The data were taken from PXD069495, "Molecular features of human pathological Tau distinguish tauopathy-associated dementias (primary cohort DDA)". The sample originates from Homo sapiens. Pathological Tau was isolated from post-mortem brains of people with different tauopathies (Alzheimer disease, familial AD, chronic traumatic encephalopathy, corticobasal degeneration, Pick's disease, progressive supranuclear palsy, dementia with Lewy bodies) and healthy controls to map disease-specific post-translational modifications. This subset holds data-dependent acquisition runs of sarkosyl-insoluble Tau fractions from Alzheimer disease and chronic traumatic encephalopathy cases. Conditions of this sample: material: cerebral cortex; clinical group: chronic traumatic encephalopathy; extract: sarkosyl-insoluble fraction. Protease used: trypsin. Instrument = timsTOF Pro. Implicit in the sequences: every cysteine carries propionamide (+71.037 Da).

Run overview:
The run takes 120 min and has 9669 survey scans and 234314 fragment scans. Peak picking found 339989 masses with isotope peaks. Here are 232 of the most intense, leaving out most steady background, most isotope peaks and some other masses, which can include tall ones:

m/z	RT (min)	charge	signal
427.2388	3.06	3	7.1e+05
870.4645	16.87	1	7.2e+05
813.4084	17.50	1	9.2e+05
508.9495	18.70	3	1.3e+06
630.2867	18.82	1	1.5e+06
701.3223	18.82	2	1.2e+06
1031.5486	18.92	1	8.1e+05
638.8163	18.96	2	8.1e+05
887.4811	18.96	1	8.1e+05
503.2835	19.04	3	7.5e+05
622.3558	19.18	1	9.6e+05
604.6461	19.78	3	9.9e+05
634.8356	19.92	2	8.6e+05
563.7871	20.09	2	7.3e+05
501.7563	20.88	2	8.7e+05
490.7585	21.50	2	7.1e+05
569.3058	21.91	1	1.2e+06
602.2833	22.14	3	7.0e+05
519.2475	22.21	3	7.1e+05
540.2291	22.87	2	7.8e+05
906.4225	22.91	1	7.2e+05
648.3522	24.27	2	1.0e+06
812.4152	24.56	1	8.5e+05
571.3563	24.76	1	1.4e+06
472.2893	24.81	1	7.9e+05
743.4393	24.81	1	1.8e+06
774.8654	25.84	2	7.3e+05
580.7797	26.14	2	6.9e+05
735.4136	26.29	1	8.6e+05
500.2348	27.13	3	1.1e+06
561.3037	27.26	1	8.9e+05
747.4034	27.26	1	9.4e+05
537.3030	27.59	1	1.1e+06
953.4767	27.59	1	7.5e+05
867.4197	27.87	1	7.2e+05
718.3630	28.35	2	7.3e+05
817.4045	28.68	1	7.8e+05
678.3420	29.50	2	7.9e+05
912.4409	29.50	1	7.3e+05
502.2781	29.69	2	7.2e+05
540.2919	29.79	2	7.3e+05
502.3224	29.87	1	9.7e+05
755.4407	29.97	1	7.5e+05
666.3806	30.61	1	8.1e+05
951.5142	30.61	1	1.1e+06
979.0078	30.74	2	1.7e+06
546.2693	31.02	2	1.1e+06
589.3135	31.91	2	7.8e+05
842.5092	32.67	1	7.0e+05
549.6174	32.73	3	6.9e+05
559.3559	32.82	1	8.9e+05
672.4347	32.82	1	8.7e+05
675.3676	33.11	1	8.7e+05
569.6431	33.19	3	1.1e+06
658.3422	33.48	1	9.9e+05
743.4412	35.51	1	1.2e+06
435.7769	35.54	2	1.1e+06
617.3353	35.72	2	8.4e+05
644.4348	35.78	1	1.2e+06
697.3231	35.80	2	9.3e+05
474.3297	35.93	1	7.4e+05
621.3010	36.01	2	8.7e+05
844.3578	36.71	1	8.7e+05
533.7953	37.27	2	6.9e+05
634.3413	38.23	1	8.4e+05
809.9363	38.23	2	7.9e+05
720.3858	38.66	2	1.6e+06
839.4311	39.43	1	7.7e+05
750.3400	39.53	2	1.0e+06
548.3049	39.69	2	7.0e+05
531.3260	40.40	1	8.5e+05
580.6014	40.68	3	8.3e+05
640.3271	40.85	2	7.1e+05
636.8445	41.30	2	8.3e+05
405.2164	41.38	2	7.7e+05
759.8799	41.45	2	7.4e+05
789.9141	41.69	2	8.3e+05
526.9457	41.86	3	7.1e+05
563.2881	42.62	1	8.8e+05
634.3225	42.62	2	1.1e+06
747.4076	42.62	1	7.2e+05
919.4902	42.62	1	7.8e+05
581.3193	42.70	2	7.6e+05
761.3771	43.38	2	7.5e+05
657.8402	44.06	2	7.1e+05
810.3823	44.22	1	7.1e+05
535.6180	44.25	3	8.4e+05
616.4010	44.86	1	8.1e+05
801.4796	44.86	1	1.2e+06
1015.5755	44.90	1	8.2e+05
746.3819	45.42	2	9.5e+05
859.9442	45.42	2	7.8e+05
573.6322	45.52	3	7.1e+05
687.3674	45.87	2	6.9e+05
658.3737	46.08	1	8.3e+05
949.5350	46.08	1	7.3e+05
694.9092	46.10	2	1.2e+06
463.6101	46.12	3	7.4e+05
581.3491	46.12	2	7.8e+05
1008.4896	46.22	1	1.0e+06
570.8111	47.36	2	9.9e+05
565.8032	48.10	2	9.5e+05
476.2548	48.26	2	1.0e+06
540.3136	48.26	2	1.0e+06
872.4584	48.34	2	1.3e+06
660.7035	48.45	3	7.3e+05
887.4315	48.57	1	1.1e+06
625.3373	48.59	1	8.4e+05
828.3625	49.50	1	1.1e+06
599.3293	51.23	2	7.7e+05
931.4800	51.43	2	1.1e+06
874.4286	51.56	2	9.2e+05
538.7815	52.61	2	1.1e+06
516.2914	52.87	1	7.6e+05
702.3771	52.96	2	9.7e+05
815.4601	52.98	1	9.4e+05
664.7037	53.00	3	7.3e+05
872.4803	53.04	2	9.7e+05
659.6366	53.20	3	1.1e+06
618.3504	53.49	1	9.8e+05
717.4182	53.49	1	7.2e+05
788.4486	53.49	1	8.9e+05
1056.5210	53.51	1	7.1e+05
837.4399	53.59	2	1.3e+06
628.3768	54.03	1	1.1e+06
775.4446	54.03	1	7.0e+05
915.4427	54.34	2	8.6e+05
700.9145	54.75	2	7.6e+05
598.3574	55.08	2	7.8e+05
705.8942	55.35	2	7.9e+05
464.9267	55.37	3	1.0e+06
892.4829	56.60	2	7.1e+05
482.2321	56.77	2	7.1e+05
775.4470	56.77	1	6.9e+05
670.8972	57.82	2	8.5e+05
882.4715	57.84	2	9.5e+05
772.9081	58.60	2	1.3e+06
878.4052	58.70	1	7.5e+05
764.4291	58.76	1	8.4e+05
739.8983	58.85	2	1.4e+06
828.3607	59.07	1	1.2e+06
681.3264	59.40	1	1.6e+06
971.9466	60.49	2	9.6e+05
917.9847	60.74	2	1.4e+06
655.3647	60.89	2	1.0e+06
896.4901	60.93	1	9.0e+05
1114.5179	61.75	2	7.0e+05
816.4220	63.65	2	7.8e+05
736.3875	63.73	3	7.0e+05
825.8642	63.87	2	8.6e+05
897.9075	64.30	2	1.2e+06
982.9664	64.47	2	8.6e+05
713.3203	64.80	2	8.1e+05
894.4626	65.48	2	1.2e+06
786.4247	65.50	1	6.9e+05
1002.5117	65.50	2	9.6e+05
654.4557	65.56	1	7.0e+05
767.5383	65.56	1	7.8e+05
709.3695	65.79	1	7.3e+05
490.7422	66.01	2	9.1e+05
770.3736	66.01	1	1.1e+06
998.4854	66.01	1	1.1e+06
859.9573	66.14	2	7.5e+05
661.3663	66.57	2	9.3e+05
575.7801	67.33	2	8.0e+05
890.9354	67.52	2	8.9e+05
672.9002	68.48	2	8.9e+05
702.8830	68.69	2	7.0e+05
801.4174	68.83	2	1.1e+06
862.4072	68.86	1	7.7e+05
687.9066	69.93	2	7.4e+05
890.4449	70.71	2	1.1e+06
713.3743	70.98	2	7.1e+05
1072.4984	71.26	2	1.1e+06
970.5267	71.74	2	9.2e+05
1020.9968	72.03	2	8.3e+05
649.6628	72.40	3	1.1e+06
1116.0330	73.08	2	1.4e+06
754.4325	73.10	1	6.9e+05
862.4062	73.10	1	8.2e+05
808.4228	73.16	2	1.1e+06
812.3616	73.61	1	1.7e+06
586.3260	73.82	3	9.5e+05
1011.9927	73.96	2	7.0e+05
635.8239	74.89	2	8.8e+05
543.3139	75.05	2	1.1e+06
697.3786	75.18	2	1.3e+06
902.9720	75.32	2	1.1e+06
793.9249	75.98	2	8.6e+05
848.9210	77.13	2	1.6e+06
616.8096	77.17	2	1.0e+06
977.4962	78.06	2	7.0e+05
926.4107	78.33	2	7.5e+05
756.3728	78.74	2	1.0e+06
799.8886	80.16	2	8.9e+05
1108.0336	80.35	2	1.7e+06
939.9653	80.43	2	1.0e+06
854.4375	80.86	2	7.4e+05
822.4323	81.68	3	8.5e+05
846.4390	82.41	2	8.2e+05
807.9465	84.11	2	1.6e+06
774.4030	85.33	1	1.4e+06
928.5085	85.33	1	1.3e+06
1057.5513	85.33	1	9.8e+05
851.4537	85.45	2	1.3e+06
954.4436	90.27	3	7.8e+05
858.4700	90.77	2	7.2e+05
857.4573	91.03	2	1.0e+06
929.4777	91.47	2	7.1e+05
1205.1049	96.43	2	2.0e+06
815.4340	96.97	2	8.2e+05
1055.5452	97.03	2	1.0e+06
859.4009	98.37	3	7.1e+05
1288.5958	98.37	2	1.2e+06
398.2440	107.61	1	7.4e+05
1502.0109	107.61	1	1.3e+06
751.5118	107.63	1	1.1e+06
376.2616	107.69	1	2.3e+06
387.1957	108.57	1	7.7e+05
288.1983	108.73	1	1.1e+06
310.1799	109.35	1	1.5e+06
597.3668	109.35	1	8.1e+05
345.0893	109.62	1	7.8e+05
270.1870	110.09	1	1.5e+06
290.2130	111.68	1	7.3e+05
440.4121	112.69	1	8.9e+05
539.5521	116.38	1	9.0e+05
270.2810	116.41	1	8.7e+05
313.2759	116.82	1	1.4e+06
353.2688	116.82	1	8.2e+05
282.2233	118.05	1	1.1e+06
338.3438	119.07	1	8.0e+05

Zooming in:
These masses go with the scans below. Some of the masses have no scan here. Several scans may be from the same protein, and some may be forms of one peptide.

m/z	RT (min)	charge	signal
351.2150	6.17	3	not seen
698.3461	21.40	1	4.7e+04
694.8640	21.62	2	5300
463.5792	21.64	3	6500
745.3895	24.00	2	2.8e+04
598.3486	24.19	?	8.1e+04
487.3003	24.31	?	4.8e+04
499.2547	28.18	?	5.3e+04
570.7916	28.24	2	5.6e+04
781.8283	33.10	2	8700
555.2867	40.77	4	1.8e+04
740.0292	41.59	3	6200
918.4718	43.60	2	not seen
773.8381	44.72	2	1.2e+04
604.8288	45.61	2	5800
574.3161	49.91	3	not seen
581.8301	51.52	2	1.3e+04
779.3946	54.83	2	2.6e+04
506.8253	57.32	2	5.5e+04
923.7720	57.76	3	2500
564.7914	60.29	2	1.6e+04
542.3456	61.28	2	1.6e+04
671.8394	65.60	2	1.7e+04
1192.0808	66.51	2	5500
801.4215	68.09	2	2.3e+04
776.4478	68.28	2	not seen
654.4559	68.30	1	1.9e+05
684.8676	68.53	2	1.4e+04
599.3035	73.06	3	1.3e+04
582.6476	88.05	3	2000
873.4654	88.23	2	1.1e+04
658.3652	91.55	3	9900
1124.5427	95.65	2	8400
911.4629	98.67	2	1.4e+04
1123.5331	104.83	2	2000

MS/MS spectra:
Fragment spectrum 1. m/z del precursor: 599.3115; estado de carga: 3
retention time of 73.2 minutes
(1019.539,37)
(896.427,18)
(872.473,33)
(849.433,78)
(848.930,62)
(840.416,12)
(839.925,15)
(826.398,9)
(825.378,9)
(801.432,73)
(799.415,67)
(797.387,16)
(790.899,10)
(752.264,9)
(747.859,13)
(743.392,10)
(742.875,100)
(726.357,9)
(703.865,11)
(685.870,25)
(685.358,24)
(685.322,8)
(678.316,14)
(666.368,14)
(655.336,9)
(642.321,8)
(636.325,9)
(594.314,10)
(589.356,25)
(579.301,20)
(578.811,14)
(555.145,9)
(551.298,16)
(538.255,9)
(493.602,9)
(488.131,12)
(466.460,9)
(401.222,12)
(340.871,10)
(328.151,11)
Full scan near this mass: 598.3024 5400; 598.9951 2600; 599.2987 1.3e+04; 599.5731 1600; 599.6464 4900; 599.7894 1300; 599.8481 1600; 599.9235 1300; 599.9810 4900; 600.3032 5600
Peaks accounted for: nothing assigned
Likeliest peptide: no reliable match

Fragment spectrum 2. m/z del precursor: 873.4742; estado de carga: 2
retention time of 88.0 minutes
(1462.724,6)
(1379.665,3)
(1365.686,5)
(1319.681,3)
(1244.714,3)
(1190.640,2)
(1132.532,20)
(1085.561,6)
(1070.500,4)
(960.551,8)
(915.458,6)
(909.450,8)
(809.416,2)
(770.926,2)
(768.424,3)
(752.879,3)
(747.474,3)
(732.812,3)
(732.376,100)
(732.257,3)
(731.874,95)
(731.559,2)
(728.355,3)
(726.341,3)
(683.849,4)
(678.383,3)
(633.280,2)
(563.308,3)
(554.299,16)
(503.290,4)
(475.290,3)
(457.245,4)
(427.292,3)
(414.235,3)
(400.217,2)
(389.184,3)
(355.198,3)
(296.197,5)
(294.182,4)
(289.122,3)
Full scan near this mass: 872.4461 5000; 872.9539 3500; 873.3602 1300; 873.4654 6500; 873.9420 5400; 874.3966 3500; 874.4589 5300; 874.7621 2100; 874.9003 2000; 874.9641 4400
Peaks accounted for:
m/z 457.245: y3
m/z 554.299: y4
m/z 726.341: y6
m/z 1070.500: y9
m/z 1365.686: y12
m/z 1462.724: y13
m/z 731.874: y13^2
m/z 747.474: b8
m/z 294.182: int. VPP
m/z 296.197: int. PVV
m/z 732.376: y13^2 iso1
Likeliest peptide: ALVPPVVACVGDPFYK
Posterior probability: 0.90

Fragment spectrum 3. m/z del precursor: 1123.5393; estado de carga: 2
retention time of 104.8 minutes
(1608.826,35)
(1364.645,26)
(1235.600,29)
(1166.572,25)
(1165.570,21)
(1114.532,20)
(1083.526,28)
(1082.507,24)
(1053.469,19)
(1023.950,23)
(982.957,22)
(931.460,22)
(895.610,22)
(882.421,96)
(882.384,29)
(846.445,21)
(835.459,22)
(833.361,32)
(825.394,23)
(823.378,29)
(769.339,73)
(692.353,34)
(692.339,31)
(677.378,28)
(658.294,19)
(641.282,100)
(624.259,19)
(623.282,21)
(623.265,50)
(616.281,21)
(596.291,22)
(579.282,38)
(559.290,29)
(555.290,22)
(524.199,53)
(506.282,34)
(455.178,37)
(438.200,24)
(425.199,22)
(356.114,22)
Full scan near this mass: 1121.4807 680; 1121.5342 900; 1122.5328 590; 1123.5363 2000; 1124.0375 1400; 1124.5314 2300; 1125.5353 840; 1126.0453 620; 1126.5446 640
Peaks accounted for:
m/z 506.282: y4
m/z 692.339: y6
m/z 823.378: y7
m/z 1235.600: y11
m/z 1364.645: y12
m/z 356.114: b3
m/z 455.178: b4
m/z 641.282: b6
m/z 769.339: b7
m/z 882.421: b8
m/z 1082.507: b10
m/z 524.199: b5-18
m/z 623.265: b6-18
m/z 624.259: b6-17
m/z 1114.532: p-18^2
Likeliest peptide: (-17.03)-QEDVSVQLEALDIMADMLSR
Posterior probability: 0.99

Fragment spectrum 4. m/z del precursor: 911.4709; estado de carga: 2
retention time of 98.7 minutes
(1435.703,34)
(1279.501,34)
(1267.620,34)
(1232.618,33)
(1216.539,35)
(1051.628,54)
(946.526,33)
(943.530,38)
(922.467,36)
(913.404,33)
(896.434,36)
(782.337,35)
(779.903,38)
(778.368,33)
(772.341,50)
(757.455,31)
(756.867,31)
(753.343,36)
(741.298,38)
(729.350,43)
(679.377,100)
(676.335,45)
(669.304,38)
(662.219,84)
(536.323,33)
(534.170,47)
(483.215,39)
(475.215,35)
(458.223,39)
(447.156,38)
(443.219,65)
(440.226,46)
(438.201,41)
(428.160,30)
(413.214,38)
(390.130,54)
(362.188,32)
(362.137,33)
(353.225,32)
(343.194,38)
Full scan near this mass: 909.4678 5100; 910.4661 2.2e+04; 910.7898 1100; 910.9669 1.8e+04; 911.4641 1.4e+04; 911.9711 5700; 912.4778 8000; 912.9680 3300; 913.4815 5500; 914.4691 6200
Peaks accounted for:
m/z 679.377: y5
m/z 662.219: b6
Likeliest peptide: DDTSNELVVGIIDYIR
Posterior probability: 0.45

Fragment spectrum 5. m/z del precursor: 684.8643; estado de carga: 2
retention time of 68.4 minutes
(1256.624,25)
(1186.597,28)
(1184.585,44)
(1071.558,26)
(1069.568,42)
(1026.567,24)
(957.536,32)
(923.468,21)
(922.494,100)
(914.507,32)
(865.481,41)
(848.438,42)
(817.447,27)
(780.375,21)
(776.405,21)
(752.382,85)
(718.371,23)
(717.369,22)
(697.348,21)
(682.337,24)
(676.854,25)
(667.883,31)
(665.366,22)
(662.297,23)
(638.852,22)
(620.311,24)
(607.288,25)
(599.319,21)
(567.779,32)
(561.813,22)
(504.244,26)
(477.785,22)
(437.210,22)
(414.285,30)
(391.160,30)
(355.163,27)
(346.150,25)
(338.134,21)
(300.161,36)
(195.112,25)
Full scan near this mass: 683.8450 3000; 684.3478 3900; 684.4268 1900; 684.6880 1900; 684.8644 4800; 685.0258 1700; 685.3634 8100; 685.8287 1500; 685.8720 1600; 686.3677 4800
Peaks accounted for:
m/z 665.366: y5
m/z 752.382: y6
m/z 865.481: y7
m/z 922.494: y8
m/z 1069.568: y9
m/z 1184.585: y10
m/z 300.161: b3
m/z 504.244: b5
m/z 848.438: y7-17
m/z 599.319: b6-18
m/z 391.160: int. ADFG
Likeliest peptide: IADFGLSNLYQK
Posterior probability: 0.99

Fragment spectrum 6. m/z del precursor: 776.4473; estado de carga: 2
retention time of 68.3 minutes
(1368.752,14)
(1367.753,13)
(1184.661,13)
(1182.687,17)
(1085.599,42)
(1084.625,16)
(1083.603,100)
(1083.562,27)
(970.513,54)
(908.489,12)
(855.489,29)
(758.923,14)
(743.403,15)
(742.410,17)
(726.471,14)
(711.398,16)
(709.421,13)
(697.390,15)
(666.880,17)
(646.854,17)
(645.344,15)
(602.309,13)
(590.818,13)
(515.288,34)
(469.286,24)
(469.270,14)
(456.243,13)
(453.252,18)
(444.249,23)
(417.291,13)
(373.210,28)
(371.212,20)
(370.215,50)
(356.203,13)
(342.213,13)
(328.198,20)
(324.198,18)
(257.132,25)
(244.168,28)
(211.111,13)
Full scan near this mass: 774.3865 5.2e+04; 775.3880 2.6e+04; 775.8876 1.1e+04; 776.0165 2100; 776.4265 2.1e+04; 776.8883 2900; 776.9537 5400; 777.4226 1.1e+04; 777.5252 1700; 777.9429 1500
Peaks accounted for:
m/z 244.168: y2
m/z 373.210: y3
m/z 444.249: y4
m/z 515.288: y5
m/z 742.410: y7
m/z 855.489: y8
m/z 970.513: y9
m/z 1083.603: y10
m/z 1182.687: y11
m/z 1367.753: y13
m/z 370.215: b4
m/z 469.270: b5
m/z 697.390: b7
m/z 646.854: y12-18^2
m/z 711.398: y14-17^2
m/z 342.213: a4
m/z 456.243: int. QVLD
m/z 1368.752: y13 iso1
Likeliest peptide: IAGQVLDINLAAEPK
Posterior probability: 0.99

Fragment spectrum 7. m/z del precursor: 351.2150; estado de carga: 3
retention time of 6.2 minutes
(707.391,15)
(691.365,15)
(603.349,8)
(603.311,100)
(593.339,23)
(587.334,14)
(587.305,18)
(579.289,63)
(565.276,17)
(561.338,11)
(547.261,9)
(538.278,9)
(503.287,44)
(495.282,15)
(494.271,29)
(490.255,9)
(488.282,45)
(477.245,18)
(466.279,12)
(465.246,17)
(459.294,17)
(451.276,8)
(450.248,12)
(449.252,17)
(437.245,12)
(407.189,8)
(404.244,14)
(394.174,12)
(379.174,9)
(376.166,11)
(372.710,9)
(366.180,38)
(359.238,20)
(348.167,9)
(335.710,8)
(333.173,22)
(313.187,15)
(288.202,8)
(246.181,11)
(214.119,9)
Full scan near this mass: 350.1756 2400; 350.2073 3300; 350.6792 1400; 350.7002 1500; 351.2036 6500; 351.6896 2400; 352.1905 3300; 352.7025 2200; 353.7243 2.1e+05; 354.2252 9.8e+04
Peaks accounted for: nothing assigned
Likeliest peptide: not identified

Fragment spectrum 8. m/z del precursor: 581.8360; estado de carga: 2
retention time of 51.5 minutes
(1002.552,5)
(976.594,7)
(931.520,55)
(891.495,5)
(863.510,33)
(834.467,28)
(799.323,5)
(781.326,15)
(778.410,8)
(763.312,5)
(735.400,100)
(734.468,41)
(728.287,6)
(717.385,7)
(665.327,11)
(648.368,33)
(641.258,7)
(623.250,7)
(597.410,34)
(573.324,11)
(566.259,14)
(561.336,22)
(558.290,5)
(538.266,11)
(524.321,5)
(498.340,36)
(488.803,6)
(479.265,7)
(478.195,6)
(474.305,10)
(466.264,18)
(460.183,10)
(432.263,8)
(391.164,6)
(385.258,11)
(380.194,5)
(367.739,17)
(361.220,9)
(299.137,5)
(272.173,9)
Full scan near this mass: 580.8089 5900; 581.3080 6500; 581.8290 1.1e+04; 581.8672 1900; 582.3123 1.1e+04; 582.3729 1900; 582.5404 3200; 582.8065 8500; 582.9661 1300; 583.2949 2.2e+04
Peaks accounted for:
m/z 272.173: y2
m/z 385.258: y3
m/z 498.340: y4
m/z 597.410: y5
m/z 566.259: b4
m/z 665.327: b5
m/z 778.410: b6
m/z 891.495: b7
m/z 538.266: a4
m/z 573.324: p-17^2
Likeliest peptide: (+27.99)-FYNLVLLPR
Posterior probability: 0.80

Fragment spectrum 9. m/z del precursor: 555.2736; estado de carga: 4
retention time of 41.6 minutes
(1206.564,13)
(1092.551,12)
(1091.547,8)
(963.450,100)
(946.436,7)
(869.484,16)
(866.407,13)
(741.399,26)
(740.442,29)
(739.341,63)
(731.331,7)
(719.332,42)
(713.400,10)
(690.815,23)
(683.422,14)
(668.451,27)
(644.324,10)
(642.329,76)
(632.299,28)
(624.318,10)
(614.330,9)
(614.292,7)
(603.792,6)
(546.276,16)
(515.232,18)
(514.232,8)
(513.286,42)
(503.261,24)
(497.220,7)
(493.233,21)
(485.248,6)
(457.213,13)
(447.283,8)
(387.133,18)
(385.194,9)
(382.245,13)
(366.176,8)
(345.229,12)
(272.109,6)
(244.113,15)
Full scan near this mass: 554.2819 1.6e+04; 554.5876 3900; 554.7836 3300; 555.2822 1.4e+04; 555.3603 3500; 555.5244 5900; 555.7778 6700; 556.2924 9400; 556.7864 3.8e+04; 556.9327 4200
Peaks accounted for:
m/z 503.261: y4
m/z 632.299: y5
m/z 719.332: y6
m/z 866.407: y7
m/z 963.450: y8
m/z 1091.547: y9
m/z 546.276: y9^2
m/z 1206.564: y10
m/z 603.792: y10^2
m/z 690.815: y11^2
m/z 739.341: y12^2
m/z 493.233: y12^3
m/z 382.245: b4
m/z 513.286: b5
m/z 642.329: b6
m/z 741.399: b7
m/z 485.248: y4-18
m/z 614.292: y5-18
m/z 946.436: y8-17
m/z 624.318: b6-18
m/z 614.330: a6
m/z 713.400: a7
m/z 385.194: int. GPVM
m/z 387.133: int. PCD
m/z 457.213: int. PVME
m/z 515.232: int. PCDK
Likeliest peptide: KGPVMEVPCDKPFSEEQAR
Posterior probability: 0.99

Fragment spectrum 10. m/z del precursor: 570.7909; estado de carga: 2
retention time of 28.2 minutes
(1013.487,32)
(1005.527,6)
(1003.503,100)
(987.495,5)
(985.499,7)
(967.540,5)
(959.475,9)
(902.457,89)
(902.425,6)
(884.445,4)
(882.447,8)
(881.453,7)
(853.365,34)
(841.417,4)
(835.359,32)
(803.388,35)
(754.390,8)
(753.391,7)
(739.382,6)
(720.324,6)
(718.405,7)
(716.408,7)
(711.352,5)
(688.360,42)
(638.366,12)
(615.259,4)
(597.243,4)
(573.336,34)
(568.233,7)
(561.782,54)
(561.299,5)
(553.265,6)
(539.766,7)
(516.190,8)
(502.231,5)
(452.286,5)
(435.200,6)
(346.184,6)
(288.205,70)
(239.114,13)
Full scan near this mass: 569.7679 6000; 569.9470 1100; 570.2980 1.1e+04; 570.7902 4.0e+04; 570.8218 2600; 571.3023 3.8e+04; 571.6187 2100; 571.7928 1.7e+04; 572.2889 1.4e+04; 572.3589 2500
Peaks accounted for:
m/z 288.205: y2
m/z 573.336: y5
m/z 688.360: y6
m/z 803.388: y7
m/z 902.457: y8
m/z 1003.503: y9
m/z 239.114: b2
m/z 568.233: b5
m/z 853.365: b8
m/z 884.445: y8-18
m/z 985.499: y9-18
m/z 435.200: b4-18
m/z 720.324: b7-18
m/z 835.359: b8-18
m/z 561.782: p-18^2
Likeliest peptide: HTVDDGLDIR
Posterior probability: 0.99

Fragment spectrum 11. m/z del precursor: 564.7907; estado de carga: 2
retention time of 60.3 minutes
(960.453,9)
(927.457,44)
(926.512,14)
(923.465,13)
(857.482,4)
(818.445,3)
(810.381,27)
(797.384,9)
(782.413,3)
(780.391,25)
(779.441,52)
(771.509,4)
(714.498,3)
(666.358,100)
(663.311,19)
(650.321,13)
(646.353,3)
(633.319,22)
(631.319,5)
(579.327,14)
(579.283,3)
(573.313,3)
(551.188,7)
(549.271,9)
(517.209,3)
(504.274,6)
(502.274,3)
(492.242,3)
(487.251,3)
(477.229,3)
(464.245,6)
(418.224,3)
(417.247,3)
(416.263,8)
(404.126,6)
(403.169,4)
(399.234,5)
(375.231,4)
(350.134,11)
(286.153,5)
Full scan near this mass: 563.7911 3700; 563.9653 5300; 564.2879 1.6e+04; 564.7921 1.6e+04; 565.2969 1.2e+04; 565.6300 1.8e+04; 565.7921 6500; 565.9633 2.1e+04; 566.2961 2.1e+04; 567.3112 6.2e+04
Peaks accounted for:
m/z 416.263: y3
m/z 579.327: y4
m/z 666.358: y5
m/z 779.441: y6
m/z 926.512: y7
m/z 350.134: b3
m/z 286.153: y2-17
m/z 399.234: y3-17
Likeliest peptide: SDFISYLQR
Posterior probability: 0.99

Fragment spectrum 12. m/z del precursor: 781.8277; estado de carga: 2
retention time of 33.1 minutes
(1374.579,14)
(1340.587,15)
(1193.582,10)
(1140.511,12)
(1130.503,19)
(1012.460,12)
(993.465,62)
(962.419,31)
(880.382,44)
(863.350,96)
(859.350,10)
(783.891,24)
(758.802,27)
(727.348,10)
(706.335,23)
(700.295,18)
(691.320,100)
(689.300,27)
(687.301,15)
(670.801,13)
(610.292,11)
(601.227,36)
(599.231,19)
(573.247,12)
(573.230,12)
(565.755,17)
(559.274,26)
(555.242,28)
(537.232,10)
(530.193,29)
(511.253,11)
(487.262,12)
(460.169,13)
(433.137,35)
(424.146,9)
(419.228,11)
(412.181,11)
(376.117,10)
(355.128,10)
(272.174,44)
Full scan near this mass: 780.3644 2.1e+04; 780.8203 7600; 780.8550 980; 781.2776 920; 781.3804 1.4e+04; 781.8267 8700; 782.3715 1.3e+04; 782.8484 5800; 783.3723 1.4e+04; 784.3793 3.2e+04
Peaks accounted for:
m/z 272.174: y2
m/z 689.300: y5
m/z 863.350: y6
m/z 962.419: y7
m/z 1130.503: y9
m/z 565.755: y9^2
m/z 687.301: y12^2
m/z 376.117: b3
m/z 433.137: b4
m/z 530.193: b5
m/z 601.227: b6
m/z 700.295: b7
m/z 537.232: b6-64
m/z 573.230: a6
Likeliest peptide: (+42.01)-M(+15.99)EGGPAVCCQDPR
Posterior probability: 0.99

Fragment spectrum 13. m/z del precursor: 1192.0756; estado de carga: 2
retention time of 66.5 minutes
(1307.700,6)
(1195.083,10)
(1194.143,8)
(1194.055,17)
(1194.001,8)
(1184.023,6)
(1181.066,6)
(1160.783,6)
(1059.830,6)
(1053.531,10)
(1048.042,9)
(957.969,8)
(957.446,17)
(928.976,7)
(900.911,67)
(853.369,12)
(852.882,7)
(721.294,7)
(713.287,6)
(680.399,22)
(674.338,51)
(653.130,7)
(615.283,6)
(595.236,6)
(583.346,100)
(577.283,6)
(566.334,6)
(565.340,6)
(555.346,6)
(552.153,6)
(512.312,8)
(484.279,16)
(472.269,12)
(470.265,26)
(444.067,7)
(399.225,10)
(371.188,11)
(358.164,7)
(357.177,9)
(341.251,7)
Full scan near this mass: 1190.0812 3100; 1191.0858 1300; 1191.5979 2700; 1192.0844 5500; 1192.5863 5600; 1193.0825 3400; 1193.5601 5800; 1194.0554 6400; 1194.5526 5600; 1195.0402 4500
Peaks accounted for:
m/z 577.283: y5
m/z 674.338: y6
m/z 900.911: y16^2
m/z 399.225: b4
m/z 470.265: b5
m/z 583.346: b6
m/z 680.399: b7
m/z 565.340: b6-18
Likeliest peptide: AIVDALPPPCESACTVPTDVDK
Posterior probability: 0.90

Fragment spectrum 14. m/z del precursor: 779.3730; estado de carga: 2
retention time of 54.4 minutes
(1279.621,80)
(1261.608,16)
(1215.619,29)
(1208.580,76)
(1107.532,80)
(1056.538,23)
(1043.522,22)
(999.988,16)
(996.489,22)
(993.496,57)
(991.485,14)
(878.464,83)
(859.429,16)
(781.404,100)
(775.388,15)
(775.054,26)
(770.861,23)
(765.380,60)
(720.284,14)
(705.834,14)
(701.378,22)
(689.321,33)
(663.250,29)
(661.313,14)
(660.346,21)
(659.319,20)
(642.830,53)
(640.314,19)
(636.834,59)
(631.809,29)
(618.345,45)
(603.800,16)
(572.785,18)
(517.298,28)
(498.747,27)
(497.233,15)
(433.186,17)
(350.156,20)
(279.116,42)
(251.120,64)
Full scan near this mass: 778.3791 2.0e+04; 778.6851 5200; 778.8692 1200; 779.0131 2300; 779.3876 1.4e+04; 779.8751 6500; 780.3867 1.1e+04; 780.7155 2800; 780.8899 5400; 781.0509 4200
Peaks accounted for:
m/z 517.298: y4
m/z 618.345: y5
m/z 765.380: y6
m/z 878.464: y7
m/z 993.496: y8
m/z 1107.532: y9
m/z 1208.580: y10
m/z 1279.621: y11
m/z 640.314: y11^2
m/z 705.834: y12^2
m/z 279.116: b2
m/z 350.156: b3
m/z 701.378: y6-64
m/z 1215.619: y11-64
m/z 1261.608: y11-18
m/z 433.186: b4-18
m/z 663.250: b6-17
m/z 251.120: a2
m/z 770.861: p-17^2
Likeliest peptide: FMATNDLM(+15.99)TELQK
Posterior probability: 0.99

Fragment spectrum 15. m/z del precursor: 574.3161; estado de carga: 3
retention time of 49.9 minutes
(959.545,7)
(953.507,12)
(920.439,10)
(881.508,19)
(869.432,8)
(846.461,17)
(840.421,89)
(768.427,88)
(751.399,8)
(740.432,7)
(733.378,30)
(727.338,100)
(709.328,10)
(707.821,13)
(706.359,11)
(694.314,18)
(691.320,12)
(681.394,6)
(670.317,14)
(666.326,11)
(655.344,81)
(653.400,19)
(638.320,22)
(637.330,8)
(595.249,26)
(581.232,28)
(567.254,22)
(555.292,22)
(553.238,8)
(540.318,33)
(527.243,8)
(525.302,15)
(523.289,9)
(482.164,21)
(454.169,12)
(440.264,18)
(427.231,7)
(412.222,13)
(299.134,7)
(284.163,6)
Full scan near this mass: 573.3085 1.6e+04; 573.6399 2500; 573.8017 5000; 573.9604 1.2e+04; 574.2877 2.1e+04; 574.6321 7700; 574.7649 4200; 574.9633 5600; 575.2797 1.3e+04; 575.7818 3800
Peaks accounted for:
m/z 440.264: y4
m/z 555.292: y5
m/z 670.317: y6
m/z 727.338: y7
m/z 840.421: y8
m/z 953.507: y9
m/z 655.344: b6
m/z 768.427: b7
m/z 881.508: b8
m/z 709.328: y7-18
m/z 523.289: b5-18
m/z 637.330: b6-18
m/z 638.320: b6-17
m/z 751.399: b7-17
m/z 740.432: a7
m/z 299.134: int. PSN
m/z 412.222: int. PSNL
m/z 427.231: int. KPSN
m/z 525.302: int. PSNLL
Likeliest peptide: DIKPSNLLLGDDGHVK
Posterior probability: 0.90

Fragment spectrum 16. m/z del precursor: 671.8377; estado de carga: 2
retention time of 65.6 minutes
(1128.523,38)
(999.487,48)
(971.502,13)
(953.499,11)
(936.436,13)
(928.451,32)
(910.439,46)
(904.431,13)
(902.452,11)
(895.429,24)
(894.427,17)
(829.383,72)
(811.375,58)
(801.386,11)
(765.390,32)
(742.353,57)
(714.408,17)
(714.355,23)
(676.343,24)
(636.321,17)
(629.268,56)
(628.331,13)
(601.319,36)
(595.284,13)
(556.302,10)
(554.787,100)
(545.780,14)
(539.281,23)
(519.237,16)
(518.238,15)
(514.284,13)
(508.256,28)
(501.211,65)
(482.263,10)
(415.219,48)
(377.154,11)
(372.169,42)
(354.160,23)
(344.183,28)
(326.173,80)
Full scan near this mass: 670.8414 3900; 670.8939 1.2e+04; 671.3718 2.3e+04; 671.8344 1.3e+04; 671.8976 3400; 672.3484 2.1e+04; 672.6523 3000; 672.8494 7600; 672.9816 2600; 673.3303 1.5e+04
Peaks accounted for:
m/z 829.383: y7
m/z 344.183: b3
m/z 514.284: b5
m/z 999.487: b9
m/z 1128.523: b10
m/z 811.375: y7-18
m/z 326.173: b3-18
Likeliest peptide: TLEGLQVEEEPV
Posterior probability: 0.30

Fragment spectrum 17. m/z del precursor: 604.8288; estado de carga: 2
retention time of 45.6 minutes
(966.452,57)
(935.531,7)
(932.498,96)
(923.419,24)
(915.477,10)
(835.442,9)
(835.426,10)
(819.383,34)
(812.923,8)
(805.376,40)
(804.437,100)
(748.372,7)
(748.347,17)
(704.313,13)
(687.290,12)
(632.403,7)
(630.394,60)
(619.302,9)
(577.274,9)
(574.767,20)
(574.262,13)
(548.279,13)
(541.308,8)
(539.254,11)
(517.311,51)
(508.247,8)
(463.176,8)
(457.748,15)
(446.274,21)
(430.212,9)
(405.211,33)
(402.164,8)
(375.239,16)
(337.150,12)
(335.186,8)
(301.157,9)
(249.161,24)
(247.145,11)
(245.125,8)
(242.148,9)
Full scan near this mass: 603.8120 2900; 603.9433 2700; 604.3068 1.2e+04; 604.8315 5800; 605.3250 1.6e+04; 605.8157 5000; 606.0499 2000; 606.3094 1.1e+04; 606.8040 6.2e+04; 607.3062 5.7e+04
Peaks accounted for:
m/z 375.239: y3
m/z 446.274: y4
m/z 517.311: y5
m/z 630.394: y6
m/z 804.437: y7
m/z 932.498: y8
m/z 405.211: b3
m/z 245.125: y2-17
m/z 915.477: y8-17
m/z 457.748: y8-18^2
m/z 249.161: a2
m/z 242.148: int. IQ
m/z 430.212: int. CIAA
Likeliest peptide: YIQCIAAISR
Posterior probability: 0.99

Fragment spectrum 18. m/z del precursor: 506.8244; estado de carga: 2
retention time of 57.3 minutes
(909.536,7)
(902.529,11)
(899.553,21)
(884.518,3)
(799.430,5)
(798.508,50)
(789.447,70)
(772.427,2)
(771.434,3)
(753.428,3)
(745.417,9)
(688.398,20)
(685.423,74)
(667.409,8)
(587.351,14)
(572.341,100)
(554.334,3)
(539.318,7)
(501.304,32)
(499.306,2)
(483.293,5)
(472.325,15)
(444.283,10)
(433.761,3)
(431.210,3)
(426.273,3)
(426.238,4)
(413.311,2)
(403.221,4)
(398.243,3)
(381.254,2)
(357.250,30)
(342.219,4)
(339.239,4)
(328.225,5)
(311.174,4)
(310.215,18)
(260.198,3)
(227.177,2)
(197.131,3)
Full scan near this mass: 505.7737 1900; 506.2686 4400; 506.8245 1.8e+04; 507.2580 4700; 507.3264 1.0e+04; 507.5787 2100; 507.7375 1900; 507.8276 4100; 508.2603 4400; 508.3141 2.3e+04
Peaks accounted for:
m/z 260.198: y2
m/z 357.250: y3
m/z 444.283: y4
m/z 501.304: y5
m/z 572.341: y6
m/z 685.423: y7
m/z 798.508: y8
m/z 899.553: y9
m/z 328.225: b3
m/z 339.239: y3-18
m/z 426.273: y4-18
m/z 483.293: y5-18
m/z 554.334: y6-18
m/z 667.409: y7-18
m/z 197.131: b2-18
m/z 310.215: b3-18
m/z 227.177: int. LI
Likeliest peptide: LTLIAGSPLK
Posterior probability: 0.99

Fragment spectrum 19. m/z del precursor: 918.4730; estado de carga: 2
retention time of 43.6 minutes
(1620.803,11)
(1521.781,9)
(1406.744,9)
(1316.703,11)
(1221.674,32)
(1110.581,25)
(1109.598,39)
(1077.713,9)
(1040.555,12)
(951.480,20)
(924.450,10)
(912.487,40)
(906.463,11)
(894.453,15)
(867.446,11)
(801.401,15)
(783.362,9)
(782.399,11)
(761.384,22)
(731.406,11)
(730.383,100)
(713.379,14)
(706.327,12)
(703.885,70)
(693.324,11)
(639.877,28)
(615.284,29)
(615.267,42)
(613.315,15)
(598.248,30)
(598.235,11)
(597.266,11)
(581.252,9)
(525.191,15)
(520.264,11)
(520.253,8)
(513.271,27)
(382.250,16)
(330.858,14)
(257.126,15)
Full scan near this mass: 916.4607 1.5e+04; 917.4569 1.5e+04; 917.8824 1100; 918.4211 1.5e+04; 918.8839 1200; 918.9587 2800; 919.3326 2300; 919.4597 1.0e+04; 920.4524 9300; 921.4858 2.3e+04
Peaks accounted for: nothing assigned
Likeliest peptide: unidentified

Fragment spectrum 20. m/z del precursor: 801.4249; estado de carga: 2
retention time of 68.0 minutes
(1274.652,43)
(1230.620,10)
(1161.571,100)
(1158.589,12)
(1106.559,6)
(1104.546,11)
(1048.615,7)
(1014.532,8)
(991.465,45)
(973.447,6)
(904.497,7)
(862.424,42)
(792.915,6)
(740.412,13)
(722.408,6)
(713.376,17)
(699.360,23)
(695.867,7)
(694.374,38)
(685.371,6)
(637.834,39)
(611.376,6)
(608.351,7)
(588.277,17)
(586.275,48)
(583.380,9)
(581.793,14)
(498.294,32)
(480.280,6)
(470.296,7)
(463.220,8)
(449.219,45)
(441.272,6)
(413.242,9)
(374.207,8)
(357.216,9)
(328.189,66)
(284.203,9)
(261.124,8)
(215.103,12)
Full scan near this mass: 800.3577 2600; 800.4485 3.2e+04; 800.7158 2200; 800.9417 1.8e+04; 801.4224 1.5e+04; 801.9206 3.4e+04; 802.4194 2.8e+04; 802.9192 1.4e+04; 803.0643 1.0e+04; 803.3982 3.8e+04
Peaks accounted for:
m/z 449.219: y3
m/z 586.275: y4
m/z 699.360: y5
m/z 862.424: y6
m/z 991.465: y7
m/z 1104.546: y8
m/z 1161.571: y9
m/z 1274.652: y10
m/z 637.834: y10^2
m/z 694.374: y11^2
m/z 215.103: b2
m/z 328.189: b3
m/z 441.272: b4
m/z 498.294: b5
m/z 611.376: b6
m/z 740.412: b7
m/z 973.447: y7-18
m/z 685.371: y11-18^2
m/z 480.280: b5-18
m/z 722.408: b7-18
m/z 470.296: a5
m/z 583.380: a6
m/z 792.915: p-17^2
m/z 413.242: int. LGLE
m/z 463.220: int. GLEY
Likeliest peptide: DVILGLEYLHCQK
Posterior probability: 0.99

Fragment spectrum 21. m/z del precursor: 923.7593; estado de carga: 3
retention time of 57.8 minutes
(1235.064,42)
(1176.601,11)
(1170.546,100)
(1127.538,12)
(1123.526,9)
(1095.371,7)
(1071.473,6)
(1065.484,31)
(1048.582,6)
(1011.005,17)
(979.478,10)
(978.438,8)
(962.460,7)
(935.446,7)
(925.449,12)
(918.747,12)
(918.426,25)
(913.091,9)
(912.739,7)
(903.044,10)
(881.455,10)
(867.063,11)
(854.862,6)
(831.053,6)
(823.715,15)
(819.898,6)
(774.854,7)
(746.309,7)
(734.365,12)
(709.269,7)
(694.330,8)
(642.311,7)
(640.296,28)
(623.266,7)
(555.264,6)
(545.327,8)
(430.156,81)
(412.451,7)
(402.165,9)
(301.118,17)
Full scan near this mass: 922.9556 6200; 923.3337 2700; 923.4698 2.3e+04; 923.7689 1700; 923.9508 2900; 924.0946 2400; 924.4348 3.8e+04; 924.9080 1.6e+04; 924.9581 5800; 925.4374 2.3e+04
Peaks accounted for:
m/z 734.365: y6
m/z 962.460: y8
m/z 1065.484: y18^2
m/z 1170.546: y20^2
m/z 1235.064: y21^2
m/z 823.715: y21^3
m/z 301.118: b3
m/z 430.156: b4
m/z 640.296: b6
m/z 854.862: b15^2
m/z 623.266: b6-17
m/z 402.165: a4
Likeliest peptide: NGEEPLPSEEEHCSVVEVTEEEVK
Posterior probability: 0.90

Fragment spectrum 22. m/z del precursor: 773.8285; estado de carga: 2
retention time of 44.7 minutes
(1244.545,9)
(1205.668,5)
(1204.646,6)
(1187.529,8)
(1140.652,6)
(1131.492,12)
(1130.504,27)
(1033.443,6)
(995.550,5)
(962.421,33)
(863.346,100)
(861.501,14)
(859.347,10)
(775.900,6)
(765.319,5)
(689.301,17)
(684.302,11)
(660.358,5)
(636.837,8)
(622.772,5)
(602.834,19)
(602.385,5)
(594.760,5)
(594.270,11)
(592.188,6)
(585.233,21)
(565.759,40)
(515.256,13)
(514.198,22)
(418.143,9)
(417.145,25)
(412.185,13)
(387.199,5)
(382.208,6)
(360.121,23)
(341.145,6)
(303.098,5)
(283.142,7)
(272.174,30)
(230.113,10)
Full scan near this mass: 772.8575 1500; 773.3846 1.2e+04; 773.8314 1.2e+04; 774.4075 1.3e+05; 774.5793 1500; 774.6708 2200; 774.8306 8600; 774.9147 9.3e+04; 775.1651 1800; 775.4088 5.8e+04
Relative to scan 12, this peptide measures about 16.00 Da lighter. Recurring here: that scan's y2, y5, y6, y7, y9 and y9^2. Moved by the same mass: that scan's b3 to 360.121, b4 to 417.145, b5 to 514.198, b6 to 585.233, b7 to 684.302.
Peaks accounted for:
m/z 272.174: y2
m/z 387.199: y3
m/z 515.256: y4
m/z 689.301: y5
m/z 863.346: y6
m/z 962.421: y7
m/z 1033.443: y8
m/z 1130.504: y9
m/z 565.759: y9^2
m/z 1187.529: y10
m/z 594.270: y10^2
m/z 1244.545: y11
m/z 622.772: y11^2
m/z 303.098: b2
m/z 360.121: b3
m/z 417.145: b4
m/z 514.198: b5
m/z 585.233: b6
m/z 684.302: b7
m/z 765.319: p-17^2
m/z 283.142: int. GGPA
m/z 341.145: int. QDP
m/z 592.188: int. CCQD
Likeliest peptide: (+42.01)-MEGGPAVCCQDPR
Posterior probability: 0.99

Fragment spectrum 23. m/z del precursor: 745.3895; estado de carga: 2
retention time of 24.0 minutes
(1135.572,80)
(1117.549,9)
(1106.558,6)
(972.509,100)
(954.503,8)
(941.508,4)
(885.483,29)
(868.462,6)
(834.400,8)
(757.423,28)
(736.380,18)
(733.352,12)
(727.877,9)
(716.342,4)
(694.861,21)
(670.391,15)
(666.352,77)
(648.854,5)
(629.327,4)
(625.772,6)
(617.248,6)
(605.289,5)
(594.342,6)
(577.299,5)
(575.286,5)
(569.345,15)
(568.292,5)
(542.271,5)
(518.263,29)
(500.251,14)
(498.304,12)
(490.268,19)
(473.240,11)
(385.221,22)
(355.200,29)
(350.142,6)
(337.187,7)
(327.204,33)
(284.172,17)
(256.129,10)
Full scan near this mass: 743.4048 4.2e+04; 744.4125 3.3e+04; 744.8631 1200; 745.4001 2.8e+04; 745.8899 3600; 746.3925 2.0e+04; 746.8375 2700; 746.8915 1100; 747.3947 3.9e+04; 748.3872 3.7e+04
Peaks accounted for:
m/z 284.172: y2
m/z 385.221: y3
m/z 498.304: y4
m/z 569.345: y5
m/z 670.391: y6
m/z 757.423: y7
m/z 885.483: y8
m/z 972.509: y9
m/z 1135.572: y10
m/z 568.292: y10^2
m/z 666.352: y12^2
m/z 694.861: y13^2
m/z 256.129: b3
m/z 355.200: b4
m/z 518.263: b5
m/z 605.289: b6
m/z 733.352: b7
m/z 868.462: y8-17
m/z 954.503: y9-18
m/z 1117.549: y10-18
m/z 337.187: b4-18
m/z 500.251: b5-18
m/z 327.204: a4
m/z 490.268: a5
m/z 577.299: a6
m/z 736.380: p-18^2
m/z 575.286: int. PVYSQ
Likeliest peptide: TGPVYSQSTALTHK
Posterior probability: 0.99

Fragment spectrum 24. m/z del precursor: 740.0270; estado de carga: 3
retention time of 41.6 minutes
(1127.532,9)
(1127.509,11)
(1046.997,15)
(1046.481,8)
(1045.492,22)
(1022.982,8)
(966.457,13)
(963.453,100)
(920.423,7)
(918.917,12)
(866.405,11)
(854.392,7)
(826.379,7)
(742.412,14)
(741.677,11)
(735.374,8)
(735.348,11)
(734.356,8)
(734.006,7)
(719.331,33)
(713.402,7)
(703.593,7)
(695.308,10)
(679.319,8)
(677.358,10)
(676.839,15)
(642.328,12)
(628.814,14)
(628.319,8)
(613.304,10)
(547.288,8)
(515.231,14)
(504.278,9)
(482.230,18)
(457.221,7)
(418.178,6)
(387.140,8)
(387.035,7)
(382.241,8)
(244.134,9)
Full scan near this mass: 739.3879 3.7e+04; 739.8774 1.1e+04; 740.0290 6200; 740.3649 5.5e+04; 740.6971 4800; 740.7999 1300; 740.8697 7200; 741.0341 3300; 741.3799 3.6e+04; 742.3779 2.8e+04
Same neutral mass as scan 9, at another charge and at about the same time. Recurring here: that scan's b4, b6, y6, y7 and y8.
Peaks accounted for:
m/z 719.331: y6
m/z 866.405: y7
m/z 963.453: y8
m/z 482.230: y8^2
m/z 918.917: y15^2
m/z 1045.492: y18^2
m/z 382.241: b4
m/z 642.328: b6
m/z 1127.532: b10
m/z 628.319: b11^2
m/z 676.839: b12^2
m/z 734.356: p-17^3
m/z 418.178: int. CDK
m/z 515.231: int. PCDK
Likeliest peptide: KGPVMEVPCDKPFSEEQAR
Posterior probability: 0.90

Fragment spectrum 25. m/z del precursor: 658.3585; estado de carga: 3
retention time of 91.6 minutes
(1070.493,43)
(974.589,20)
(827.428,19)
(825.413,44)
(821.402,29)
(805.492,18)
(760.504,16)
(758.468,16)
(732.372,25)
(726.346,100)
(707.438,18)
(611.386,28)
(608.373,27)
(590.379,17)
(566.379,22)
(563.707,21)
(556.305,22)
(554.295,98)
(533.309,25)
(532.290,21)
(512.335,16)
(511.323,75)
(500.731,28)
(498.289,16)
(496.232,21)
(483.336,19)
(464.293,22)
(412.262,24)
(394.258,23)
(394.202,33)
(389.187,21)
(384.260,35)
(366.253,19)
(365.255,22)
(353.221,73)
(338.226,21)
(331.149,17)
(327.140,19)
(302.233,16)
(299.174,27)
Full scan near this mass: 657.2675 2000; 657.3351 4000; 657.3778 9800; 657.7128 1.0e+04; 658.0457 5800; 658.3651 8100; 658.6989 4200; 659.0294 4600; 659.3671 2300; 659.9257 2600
Compared with scan 2, this peptide measures about 227.12 Da heavier. Shared peaks include scan 2's y4, y6 and y9. Shifted by that mass: that scan's b8 to 974.589 (b10 here).
Peaks accounted for:
m/z 554.295: y4
m/z 726.346: y6
m/z 825.413: y7
m/z 1070.493: y9
m/z 299.174: b3
m/z 412.262: b4
m/z 511.323: b5
m/z 608.373: b6
m/z 974.589: b10
m/z 384.260: a4
Likeliest peptide: VQALVPPVVACVGDPFYK
Posterior probability: 0.99

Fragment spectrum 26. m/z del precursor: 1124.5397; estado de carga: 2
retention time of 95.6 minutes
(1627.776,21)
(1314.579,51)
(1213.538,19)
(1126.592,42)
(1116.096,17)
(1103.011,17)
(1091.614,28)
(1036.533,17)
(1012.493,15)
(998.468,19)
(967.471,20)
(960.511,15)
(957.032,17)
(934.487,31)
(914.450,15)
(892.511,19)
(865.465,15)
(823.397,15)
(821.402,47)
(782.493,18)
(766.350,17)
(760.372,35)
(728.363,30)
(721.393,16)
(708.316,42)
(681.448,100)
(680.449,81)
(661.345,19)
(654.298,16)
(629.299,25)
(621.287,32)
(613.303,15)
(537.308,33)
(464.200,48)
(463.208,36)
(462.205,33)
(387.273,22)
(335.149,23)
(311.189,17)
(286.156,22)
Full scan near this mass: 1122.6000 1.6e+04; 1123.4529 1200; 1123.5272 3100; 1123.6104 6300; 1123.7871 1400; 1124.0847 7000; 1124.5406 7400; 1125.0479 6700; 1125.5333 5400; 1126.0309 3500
Peaks accounted for:
m/z 537.308: y4
m/z 967.471: y8
m/z 1213.538: y10
m/z 1314.579: y11
m/z 1627.776: y14
m/z 621.287: b6
m/z 708.316: b7
m/z 821.402: b8
m/z 934.487: b9
Likeliest peptide: LADSSFSLLTDMDDVTQVYK
Posterior probability: 0.90

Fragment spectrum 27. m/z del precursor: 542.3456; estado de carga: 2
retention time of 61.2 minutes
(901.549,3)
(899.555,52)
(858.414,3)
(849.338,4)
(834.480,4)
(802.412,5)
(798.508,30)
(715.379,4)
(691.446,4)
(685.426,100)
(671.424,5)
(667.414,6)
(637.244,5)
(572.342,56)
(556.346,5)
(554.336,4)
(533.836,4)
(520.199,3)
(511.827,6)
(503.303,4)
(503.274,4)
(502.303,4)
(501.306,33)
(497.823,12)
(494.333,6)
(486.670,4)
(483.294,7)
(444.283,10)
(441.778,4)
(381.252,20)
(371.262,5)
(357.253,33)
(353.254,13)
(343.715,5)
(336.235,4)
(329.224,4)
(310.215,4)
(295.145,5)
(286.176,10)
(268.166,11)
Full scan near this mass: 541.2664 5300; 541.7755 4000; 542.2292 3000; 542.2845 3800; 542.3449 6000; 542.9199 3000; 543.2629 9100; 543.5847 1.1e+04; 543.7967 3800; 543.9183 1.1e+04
Against scan 18, the neutral mass is about 71.04 Da heavier. The peaks in common include scan 18's y3, y4, y5, y6, y7, y8 and y9.
Peaks accounted for:
m/z 357.253: y3
m/z 444.283: y4
m/z 501.306: y5
m/z 572.342: y6
m/z 685.426: y7
m/z 798.508: y8
m/z 899.555: y9
m/z 286.176: b3
m/z 483.294: y5-18
m/z 554.336: y6-18
m/z 667.414: y7-18
m/z 497.823: y10-18^2
m/z 268.166: b3-18
m/z 381.252: b4-18
m/z 494.333: b5-18
m/z 533.836: p-17^2
Likeliest peptide: ALTLIAGSPLK
Posterior probability: 0.99

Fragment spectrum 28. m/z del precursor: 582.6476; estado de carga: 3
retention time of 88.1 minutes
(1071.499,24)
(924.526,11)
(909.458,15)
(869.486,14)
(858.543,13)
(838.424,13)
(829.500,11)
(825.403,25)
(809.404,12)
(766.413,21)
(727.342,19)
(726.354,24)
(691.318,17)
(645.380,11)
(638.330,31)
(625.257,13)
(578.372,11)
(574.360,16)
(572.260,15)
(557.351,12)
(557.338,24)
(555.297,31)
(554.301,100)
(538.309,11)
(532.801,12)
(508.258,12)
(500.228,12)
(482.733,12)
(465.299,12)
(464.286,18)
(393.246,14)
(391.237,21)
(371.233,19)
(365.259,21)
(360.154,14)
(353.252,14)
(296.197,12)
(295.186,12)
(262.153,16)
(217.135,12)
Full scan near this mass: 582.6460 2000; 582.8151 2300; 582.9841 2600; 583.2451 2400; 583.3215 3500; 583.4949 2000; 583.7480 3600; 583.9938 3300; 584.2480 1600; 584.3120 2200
Compared with scan 25, the neutral mass is about 227.13 Da lighter. The peaks in common include scan 25's y4, y6 and y7.
Peaks accounted for:
m/z 554.301: y4
m/z 726.354: y6
m/z 825.403: y7
m/z 500.228: y8^2
m/z 296.197: int. PVV
m/z 360.154: int. DPF
m/z 464.286: int. PPVVA
m/z 638.330: int. PPVVAC
Likeliest peptide: ALVPPVVACVGDPFYK
Posterior probability: 0.75

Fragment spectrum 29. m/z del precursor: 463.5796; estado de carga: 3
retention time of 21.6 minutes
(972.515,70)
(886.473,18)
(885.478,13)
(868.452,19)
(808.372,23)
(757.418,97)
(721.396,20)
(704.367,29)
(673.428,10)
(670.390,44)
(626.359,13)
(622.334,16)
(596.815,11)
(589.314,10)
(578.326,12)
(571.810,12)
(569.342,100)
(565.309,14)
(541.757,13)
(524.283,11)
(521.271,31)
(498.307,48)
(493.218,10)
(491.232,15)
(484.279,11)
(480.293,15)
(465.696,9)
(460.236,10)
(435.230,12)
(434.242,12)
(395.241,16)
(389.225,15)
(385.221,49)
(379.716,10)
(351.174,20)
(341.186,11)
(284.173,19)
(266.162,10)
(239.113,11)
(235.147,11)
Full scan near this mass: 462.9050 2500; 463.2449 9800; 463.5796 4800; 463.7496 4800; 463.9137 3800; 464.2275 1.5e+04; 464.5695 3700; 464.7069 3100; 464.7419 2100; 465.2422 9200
Relative to scan 23, the neutral mass is about 101.05 Da lighter. The peaks in common include that scan's y2, y3, y4, y5, y6, y7, y8 and y9.
Peaks accounted for:
m/z 284.173: y2
m/z 385.221: y3
m/z 498.307: y4
m/z 569.342: y5
m/z 670.390: y6
m/z 757.418: y7
m/z 885.478: y8
m/z 972.515: y9
m/z 266.162: y2-18
m/z 480.293: y4-18
m/z 868.452: y8-17
m/z 434.242: y8-18^2
m/z 239.113: int. TH
Likeliest peptide: GPVYSQSTALTHK
Posterior probability: 0.99

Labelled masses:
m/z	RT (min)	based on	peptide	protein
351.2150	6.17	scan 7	no label	-
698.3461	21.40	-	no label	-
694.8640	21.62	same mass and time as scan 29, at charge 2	GPVYSQSTALTHK	CAND1
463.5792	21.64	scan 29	GPVYSQSTALTHK	CAND1
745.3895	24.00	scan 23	TGPVYSQSTALTHK	CAND1
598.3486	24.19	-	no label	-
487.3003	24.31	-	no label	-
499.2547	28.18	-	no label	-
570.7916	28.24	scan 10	HTVDDGLDIR	CAND1
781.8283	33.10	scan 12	(+42.01)-M(+15.99)EGGPAVCCQDPR	CAMKK1
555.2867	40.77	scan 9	KGPVMEVPCDKPFSEEQAR	CAMKK1
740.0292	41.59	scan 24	KGPVMEVPCDKPFSEEQAR	CAMKK1
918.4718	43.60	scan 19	no label	-
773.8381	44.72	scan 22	(+42.01)-MEGGPAVCCQDPR	CAMKK1
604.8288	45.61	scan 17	YIQCIAAISR	CAND1
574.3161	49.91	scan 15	DIKPSNLLLGDDGHVK	CAMKK1
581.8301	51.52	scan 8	(+27.99)-FYNLVLLPR (uncertain)	BYSL, if the peptide is right
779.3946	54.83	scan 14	FMATNDLM(+15.99)TELQK	CAND1
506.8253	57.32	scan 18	LTLIAGSPLK	CAND1
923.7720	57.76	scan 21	NGEEPLPSEEEHCSVVEVTEEEVK	CAMKK1
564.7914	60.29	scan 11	SDFISYLQR	PDIA3
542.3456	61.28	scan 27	ALTLIAGSPLK	CAND1
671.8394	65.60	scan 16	TLEGLQVEEEPV (only a guess)	HCLS1, if the peptide is right
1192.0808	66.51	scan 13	AIVDALPPPCESACTVPTDVDK	PPA1
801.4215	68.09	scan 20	DVILGLEYLHCQK	CAMKK1
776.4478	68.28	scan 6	IAGQVLDINLAAEPK	HNRNPC
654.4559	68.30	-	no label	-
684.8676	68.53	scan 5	IADFGLSNLYQK	NUAK1
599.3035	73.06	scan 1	no label	-
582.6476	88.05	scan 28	ALVPPVVACVGDPFYK (uncertain)	CAND1, if the peptide is right
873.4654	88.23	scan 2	ALVPPVVACVGDPFYK	CAND1
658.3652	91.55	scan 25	VQALVPPVVACVGDPFYK	CAND1
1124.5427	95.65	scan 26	LADSSFSLLTDMDDVTQVYK	NUAK1
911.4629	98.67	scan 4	DDTSNELVVGIIDYIR (only a guess)	PIKFYVE, if the peptide is right
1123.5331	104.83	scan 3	(-17.03)-QEDVSVQLEALDIMADMLSR	CAND1

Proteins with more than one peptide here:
- Scans 2, 3, 10, 14, 17, 18, 23, 25, 27 and 29: 10 peptides of Cullin-associated NEDD8-dissociated protein 1 (CAND1, Q86VP6). These scans cover residues 24-36, 145-164, 234-243, 517-534, 631-641, 780-793 and 1073-1082 of its 1230 residues. Scan 28 may belong here too.
- Scans 5 and 26: 2 peptides of NUAK family SNF1-like kinase 1 (NUAK1, O60285). These scans cover residues 194-205 and 632-651 of its 661 residues.
- Scans 9, 12, 15, 20, 21, 22 and 24: 5 peptides of Calcium/calmodulin-dependent protein kinase kinase 1 (CAMKK1, Q8N5S9). These scans cover residues 1-13, 235-253, 258-270, 275-290 and 412-435 of its 505 residues.